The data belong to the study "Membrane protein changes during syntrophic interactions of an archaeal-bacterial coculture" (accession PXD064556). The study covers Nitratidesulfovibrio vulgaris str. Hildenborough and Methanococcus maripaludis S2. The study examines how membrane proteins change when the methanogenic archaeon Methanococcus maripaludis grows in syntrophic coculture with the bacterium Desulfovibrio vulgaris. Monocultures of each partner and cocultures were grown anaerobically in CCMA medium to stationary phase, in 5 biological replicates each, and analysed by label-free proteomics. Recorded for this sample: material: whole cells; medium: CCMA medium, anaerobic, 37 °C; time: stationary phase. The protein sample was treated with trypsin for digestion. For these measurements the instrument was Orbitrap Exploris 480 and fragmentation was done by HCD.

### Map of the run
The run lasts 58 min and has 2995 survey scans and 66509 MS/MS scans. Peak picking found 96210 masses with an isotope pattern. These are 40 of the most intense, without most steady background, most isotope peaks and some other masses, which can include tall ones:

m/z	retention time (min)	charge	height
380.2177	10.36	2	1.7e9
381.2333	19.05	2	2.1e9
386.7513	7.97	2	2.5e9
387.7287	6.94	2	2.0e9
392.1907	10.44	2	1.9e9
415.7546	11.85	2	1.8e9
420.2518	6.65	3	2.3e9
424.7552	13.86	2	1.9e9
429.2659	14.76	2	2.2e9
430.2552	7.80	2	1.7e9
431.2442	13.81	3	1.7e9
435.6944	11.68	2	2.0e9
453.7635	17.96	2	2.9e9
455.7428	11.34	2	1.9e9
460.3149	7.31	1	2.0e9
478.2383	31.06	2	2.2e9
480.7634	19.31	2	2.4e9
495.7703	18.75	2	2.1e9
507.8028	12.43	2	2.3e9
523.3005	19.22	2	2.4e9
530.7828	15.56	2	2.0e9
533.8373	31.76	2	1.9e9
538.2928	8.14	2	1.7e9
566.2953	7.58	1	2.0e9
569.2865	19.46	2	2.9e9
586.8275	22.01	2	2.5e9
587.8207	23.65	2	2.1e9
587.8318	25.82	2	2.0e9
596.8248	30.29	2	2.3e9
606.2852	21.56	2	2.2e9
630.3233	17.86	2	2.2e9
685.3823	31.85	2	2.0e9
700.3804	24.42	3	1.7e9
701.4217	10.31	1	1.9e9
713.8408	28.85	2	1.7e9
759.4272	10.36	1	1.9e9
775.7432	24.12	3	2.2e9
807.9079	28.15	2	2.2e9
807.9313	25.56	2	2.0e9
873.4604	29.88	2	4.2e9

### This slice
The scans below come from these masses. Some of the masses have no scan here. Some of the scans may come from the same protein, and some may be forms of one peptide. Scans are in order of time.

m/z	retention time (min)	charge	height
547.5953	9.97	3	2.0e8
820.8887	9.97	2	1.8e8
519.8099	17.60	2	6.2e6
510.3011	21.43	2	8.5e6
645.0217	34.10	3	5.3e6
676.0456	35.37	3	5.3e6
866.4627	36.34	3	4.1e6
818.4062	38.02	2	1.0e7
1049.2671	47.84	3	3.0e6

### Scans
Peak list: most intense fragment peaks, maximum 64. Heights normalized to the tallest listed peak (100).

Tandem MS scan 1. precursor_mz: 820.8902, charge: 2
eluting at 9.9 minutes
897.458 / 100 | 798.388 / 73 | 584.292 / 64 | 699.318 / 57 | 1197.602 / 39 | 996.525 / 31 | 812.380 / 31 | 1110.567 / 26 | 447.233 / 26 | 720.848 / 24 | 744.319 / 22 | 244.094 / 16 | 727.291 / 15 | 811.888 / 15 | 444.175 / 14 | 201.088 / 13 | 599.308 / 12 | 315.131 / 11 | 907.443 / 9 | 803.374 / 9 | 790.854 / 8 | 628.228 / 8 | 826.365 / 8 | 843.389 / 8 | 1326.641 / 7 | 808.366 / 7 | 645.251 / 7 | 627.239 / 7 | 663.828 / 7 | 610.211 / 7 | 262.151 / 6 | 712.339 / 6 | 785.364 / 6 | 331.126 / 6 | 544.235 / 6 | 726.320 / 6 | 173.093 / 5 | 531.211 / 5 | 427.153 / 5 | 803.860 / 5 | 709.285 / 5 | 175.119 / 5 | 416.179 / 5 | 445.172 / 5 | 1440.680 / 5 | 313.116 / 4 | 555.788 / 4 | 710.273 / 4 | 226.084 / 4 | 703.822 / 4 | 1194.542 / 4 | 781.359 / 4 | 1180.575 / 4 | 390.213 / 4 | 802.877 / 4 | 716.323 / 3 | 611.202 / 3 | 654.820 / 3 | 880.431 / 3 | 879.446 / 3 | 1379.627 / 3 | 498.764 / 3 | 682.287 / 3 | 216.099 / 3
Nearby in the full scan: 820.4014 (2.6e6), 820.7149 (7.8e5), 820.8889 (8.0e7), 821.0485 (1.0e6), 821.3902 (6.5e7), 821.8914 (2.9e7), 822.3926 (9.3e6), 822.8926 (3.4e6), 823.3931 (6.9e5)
Likeliest peptide: AENESNVVVDHGQSR
Confidence in the match: 99%
From: UPF0324 membrane protein DVU_0943 (DVU_0943, Q72DI6, Nitratidesulfovibrio vulgaris)
Ions assigned: 173.093 [a_2] | 175.119 [y_1] | 201.088 [b_2] | 216.099 [internal-QS] | 226.084 [internal-EN-H2O] | 244.094 [internal-EN] | 262.151 [y_2] | 313.116 [internal-NES-H2O] | 315.131 [b_3] | 331.126 [internal-NES] | 390.213 [y_3] | 416.179 [a_4] | 427.153 [b_4-NH3] | 444.175 [b_4] | 445.172 [internal-NESN] | 447.233 [y_4] | 498.764 [y_9²⁺] | 531.211 [b_5] | 555.788 [y_10²⁺] | 584.292 [y_5] | 599.308 [y_11²⁺] | 627.239 [b_6-H2O] | 628.228 [b_6-NH3] | 645.251 [b_6] | 654.820 [y_12-H2O²⁺] | 663.828 [y_12²⁺] | 682.287 [y_6-NH3] | 699.318 [y_6] | 712.339 [y_13-NH3²⁺] | 716.323 [a_7] | 720.848 [y_13²⁺] | 727.291 [b_7-NH3] | 744.319 [b_7] | 781.359 [y_7-NH3] | 785.364 [y_14²⁺] | 798.388 [y_7] | 811.888 [parent-H2O²⁺] | 812.380 [parent-NH3²⁺] | 826.365 [b_8-NH3] | 843.389 [b_8] | 879.446 [y_8-H2O] | 880.431 [y_8-NH3] | 897.458 [y_8] | 996.525 [y_9] | 1110.567 [y_10] | 1180.575 [y_11-NH3] | 1194.542 [b_11] | 1197.602 [y_11] | 1326.641 [y_12] | 1379.627 [b_13] | 1440.680 [y_13]

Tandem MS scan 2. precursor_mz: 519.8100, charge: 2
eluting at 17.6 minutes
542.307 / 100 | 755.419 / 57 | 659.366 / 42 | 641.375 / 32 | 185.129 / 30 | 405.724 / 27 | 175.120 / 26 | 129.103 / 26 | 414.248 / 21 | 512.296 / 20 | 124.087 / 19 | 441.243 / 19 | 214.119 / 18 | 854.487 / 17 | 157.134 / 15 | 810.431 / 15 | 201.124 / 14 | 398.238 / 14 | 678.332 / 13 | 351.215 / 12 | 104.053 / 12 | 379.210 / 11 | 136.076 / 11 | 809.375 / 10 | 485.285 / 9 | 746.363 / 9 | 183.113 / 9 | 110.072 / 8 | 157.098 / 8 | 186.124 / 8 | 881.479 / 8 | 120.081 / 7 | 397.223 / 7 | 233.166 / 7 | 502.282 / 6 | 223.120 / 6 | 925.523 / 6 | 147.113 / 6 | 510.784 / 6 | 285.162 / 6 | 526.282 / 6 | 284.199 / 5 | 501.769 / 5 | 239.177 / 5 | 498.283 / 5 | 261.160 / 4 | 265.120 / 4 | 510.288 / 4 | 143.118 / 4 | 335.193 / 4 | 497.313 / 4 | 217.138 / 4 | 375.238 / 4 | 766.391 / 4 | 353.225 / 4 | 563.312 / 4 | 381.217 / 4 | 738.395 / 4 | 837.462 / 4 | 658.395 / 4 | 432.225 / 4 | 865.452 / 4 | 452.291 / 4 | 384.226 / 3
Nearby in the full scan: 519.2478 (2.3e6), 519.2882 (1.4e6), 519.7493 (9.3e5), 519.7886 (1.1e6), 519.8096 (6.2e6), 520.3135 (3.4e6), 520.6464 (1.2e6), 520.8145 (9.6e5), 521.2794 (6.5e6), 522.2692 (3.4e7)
Likeliest peptide: LAVNVGAPAAR
Confidence in the match: 99%
From: Glycosyl transferase, group 2 family protein (DVU_0294, Q72FC0, Nitratidesulfovibrio vulgaris)
Ions assigned: 129.103 [internal-VG-CO] | 157.098 [internal-VG] | 157.134 [a_2] | 175.120 [y_1] | 185.129 [b_2] | 186.124 [internal-VN-CO] | 214.119 [internal-VN] | 284.199 [b_3] | 381.217 [b_4-NH3] | 384.226 [internal-AVNV] | 397.223 [y_4-NH3] | 398.238 [b_4] | 414.248 [y_4] | 485.285 [y_5] | 497.313 [b_5] | 542.307 [y_6] | 641.375 [y_7] | 738.395 [y_8-NH3] | 755.419 [y_8] | 837.462 [y_9-NH3] | 854.487 [y_9] | 925.523 [y_10]

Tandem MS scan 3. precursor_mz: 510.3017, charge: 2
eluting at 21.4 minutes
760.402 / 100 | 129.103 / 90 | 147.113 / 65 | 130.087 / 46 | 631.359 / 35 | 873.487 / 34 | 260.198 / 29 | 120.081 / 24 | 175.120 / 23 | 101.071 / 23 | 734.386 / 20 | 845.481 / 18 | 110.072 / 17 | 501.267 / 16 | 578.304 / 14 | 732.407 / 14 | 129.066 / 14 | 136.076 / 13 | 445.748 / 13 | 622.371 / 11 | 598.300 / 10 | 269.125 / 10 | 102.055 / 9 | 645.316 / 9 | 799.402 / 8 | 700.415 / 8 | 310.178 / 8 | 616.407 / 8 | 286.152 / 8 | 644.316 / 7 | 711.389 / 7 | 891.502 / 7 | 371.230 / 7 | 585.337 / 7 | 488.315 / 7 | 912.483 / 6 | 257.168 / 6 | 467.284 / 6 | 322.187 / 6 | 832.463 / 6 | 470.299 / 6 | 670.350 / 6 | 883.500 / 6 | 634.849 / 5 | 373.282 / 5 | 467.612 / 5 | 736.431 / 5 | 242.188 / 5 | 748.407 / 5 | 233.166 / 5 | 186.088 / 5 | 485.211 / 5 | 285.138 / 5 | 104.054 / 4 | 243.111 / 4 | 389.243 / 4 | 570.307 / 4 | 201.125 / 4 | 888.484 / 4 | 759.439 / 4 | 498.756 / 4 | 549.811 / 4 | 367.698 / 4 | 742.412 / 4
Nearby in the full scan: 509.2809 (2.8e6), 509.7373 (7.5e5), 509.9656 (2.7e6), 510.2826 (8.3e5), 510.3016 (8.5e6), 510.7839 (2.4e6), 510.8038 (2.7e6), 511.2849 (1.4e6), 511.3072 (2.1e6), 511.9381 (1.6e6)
Likeliest peptide: FLRVDELK
Confidence in the match: 95%
From: PTS system, IIB component (DVU_1633, Q72BK2, Nitratidesulfovibrio vulgaris)
Ions assigned: 102.055 [imm(E)] | 120.081 [imm(F)] | 129.103 [y_1-H2O] | 130.087 [y_1-NH3] | 147.113 [y_1] | 233.166 [a_2] | 242.188 [y_2-H2O] | 260.198 [y_2] | 371.230 [y_3-H2O] | 389.243 [y_3] | 631.359 [b_5] | 732.407 [a_6] | 742.412 [y_6-NH3] | 759.439 [y_6] | 760.402 [b_6] | 873.487 [b_7]
Another precursor seems to contribute: GAGVKQEEIKDLLK (3+, m/z 509.97): 129.066 [b_2] | 186.088 [b_3] | 373.282 [y_3] | 616.407 [y_5] | 670.350 [b_7] | 799.402 [b_8] | 912.483 [b_9]

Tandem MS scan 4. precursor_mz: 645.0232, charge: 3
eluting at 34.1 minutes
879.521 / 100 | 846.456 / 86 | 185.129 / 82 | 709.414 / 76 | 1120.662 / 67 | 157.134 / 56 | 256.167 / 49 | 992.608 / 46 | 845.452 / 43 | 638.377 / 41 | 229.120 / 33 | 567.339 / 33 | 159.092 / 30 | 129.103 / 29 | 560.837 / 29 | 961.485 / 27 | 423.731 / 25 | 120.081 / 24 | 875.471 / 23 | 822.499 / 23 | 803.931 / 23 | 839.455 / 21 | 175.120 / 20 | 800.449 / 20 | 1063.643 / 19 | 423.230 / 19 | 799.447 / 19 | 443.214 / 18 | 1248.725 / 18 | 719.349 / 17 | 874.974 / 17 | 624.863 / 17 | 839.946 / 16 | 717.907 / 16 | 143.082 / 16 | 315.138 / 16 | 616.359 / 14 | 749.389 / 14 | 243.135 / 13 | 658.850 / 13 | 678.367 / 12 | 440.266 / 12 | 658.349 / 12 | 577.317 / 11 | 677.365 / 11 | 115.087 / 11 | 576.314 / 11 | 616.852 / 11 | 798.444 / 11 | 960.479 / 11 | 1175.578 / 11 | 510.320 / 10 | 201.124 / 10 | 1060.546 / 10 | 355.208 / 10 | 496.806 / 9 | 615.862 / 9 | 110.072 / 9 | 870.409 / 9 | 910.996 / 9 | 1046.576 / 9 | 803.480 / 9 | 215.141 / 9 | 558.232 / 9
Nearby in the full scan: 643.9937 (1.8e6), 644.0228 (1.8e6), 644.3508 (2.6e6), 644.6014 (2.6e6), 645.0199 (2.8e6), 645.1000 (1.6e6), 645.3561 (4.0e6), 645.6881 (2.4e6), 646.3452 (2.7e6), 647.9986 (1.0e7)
Likeliest peptide: LAAAGDWQGALGLAAGHVVR
Confidence in the match: 99%
From: Glycosyl transferase, group 2 family protein (DVU_0294, Q72FC0, Nitratidesulfovibrio vulgaris)
Ions assigned: 110.072 [imm(H)] | 115.087 [internal-AA-CO] | 143.082 [internal-AA] | 157.134 [a_2] | 159.092 [imm(W)] | 175.120 [y_1] | 185.129 [b_2] | 256.167 [b_3] | 355.208 [y_7²⁺] | 440.266 [y_9²⁺] | 496.806 [y_10²⁺] | 510.320 [y_4] | 560.837 [y_12²⁺] | 567.339 [y_5] | 624.863 [y_13²⁺] | 638.377 [y_6] | 709.414 [y_7] | 717.907 [y_14²⁺] | 803.931 [y_16²⁺] | 822.499 [y_8] | 839.455 [y_17²⁺] | 870.409 [b_9] | 874.974 [y_18²⁺] | 875.471 [y_18²⁺ M+1] | 879.521 [y_9] | 992.608 [y_10] | 1063.643 [y_11] | 1120.662 [y_12] | 1248.725 [y_13]

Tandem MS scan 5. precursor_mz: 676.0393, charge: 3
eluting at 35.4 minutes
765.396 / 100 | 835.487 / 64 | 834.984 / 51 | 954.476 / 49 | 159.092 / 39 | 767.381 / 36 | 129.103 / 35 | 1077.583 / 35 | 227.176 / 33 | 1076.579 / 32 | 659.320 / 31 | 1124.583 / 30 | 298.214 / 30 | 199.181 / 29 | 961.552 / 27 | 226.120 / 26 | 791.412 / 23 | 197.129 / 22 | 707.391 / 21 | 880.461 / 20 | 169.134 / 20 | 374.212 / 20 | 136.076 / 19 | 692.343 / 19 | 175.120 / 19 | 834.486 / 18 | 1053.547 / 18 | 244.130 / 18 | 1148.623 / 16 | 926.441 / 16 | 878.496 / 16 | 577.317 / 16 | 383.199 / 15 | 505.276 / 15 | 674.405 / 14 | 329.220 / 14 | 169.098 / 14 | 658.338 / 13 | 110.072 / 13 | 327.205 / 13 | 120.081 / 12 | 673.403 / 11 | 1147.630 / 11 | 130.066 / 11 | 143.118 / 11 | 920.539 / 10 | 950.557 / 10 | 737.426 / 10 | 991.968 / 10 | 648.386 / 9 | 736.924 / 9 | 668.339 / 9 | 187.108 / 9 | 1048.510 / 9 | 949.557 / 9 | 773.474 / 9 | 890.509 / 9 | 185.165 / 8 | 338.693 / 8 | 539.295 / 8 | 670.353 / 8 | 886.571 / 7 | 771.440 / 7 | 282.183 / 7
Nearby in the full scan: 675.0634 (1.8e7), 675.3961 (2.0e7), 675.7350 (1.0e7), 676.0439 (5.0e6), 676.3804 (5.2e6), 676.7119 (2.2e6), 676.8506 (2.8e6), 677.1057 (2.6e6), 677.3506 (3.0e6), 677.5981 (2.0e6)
Likeliest peptide: LVHGQIIEAWLPYTGATR with an M+1 precursor
Confidence in the match: 90%
From: PTS system, IIB component (DVU_1633, Q72BK2, Nitratidesulfovibrio vulgaris)
Ions assigned: 110.072 [imm(H)] | 136.076 [imm(Y)] | 159.092 [imm(W)] | 175.120 [y_1] | 185.165 [a_2] | 374.212 [internal-LPY] | 383.199 [y_7²⁺] | 505.276 [y_5] | 648.386 [b_6] | 668.339 [y_6] | 765.396 [y_7] | 890.509 [b_8] | 961.552 [b_9] | 1147.630 [b_10]

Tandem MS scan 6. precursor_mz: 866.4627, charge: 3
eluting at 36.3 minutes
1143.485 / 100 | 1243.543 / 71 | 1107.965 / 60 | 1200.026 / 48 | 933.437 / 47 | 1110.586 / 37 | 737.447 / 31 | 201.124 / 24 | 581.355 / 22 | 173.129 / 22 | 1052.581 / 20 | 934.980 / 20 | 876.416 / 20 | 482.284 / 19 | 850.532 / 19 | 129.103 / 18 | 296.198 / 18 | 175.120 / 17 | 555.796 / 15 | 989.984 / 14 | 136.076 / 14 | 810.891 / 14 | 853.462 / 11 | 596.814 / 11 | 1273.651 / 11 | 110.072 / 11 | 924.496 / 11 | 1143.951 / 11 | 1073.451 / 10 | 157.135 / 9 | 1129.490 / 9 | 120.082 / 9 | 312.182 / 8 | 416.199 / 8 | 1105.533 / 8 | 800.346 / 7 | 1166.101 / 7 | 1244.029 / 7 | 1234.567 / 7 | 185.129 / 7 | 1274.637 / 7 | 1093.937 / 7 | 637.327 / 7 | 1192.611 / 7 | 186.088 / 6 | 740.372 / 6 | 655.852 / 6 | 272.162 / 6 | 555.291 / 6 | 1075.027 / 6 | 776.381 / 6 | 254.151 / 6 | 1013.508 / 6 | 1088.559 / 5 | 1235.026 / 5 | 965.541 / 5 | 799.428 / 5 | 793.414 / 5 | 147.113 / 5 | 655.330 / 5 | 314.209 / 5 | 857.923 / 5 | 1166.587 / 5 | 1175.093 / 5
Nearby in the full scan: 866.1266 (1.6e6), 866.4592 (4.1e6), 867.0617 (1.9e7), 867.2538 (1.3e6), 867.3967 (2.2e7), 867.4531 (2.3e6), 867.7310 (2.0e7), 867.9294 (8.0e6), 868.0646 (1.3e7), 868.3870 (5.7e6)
Likeliest peptide: unknown

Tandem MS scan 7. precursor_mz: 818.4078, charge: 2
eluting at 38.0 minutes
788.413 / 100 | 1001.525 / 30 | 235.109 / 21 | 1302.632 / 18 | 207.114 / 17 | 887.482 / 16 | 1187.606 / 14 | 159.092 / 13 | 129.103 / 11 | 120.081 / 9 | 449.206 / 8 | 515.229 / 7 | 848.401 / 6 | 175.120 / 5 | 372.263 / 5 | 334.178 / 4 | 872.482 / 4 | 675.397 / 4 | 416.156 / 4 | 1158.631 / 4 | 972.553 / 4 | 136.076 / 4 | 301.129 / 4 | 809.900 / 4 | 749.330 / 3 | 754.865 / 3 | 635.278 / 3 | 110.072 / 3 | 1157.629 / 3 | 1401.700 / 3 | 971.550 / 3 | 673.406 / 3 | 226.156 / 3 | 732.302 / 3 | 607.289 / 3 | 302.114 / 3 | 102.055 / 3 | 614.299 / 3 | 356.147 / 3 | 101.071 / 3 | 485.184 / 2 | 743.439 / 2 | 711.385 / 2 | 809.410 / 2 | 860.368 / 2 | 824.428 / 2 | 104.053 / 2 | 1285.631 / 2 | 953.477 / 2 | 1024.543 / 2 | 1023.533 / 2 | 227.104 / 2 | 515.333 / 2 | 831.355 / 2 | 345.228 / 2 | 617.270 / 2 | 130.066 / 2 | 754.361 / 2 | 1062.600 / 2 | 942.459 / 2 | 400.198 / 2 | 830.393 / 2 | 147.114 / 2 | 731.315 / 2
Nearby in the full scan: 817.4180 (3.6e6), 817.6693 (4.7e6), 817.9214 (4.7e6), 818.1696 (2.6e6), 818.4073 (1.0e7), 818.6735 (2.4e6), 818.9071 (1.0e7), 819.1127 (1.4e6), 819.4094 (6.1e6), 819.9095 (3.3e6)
Likeliest peptide: no peptide assigned

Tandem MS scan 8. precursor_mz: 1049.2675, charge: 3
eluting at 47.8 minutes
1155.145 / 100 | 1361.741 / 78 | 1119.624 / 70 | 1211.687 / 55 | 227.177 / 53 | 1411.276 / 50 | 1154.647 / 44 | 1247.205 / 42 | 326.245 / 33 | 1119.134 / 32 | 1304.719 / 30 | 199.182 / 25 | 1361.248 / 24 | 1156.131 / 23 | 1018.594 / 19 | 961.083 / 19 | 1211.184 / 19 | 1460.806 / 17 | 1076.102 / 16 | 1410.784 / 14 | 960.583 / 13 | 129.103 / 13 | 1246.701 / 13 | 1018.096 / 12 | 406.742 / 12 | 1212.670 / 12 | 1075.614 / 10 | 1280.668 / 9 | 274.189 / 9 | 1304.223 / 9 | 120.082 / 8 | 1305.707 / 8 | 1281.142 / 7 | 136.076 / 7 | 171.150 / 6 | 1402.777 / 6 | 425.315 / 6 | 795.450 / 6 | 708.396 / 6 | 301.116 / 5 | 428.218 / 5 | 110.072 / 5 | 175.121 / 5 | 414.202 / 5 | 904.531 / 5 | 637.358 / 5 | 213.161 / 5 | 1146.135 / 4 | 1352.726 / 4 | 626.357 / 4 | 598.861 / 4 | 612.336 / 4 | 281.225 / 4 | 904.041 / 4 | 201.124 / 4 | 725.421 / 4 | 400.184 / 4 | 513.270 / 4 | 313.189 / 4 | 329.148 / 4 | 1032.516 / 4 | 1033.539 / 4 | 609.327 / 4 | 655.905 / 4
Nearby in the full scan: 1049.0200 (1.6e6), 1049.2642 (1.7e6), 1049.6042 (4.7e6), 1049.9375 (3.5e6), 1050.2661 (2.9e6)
Likeliest peptide: LLVVNDALASDDLQQQIISLAIPGRVEVR
Confidence in the match: 99%
From: PTS system, IIB component (DVU_1633, Q72BK2, Nitratidesulfovibrio vulgaris)
Ions assigned: 175.121 [y_1] | 199.182 [a_2] | 227.177 [b_2] | 274.189 [y_2] | 301.116 [internal-NDA] | 313.189 [internal-VVN] | 326.245 [b_3] | 329.148 [internal-VND] | 400.184 [internal-VNDA] | 406.742 [y_7²⁺] | 414.202 [internal-NDAL] | 425.315 [b_4] | 428.218 [internal-VVND] | 598.861 [y_11²⁺] | 637.358 [b_6-NH3] | 708.396 [b_7-NH3] | 725.421 [b_7] | 795.450 [y_7-NH3] | 904.041 [y_16²⁺] | 960.583 [y_17²⁺] | 961.083 [y_17²⁺ M+1] | 1018.096 [y_18²⁺] | 1018.594 [y_18²⁺ M+1] | 1075.614 [y_19²⁺] | 1119.134 [y_20²⁺] | 1146.135 [y_21-NH3²⁺] | 1154.647 [y_21²⁺] | 1155.145 [y_21²⁺ M+1] | 1211.184 [y_22²⁺] | 1246.701 [y_23²⁺] | 1304.223 [y_24²⁺] | 1352.726 [y_25-NH3²⁺] | 1361.248 [y_25²⁺] | 1410.784 [y_26²⁺]

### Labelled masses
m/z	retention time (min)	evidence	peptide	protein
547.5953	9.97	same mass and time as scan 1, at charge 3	AENESNVVVDHGQSR	DVU_0943
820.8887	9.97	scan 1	AENESNVVVDHGQSR	DVU_0943
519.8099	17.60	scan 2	LAVNVGAPAAR	Glycosyl transferase, group 2 family protein (Q72FC0)
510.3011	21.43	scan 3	FLRVDELK	PTS system, IIB component (Q72BK2)
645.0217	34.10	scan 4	LAAAGDWQGALGLAAGHVVR	Glycosyl transferase, group 2 family protein (Q72FC0)
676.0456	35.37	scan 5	LVHGQIIEAWLPYTGATR with an M+1 precursor	PTS system, IIB component (Q72BK2)
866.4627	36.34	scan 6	no label	-
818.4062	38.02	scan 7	no label	-
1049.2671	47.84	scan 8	LLVVNDALASDDLQQQIISLAIPGRVEVR	PTS system, IIB component (Q72BK2)

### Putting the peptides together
- Scans 2 and 4: 2 peptides of Glycosyl transferase, group 2 family protein (DVU_0294, Q72FC0, Nitratidesulfovibrio vulgaris). These scans cover residues 221-240 and 460-470 of its 714 residues.
- Scans 3, 5 and 8: 3 peptides of PTS system, IIB component (DVU_1633, Q72BK2, Nitratidesulfovibrio vulgaris). These scans cover residues 10-64 of its 153 residues.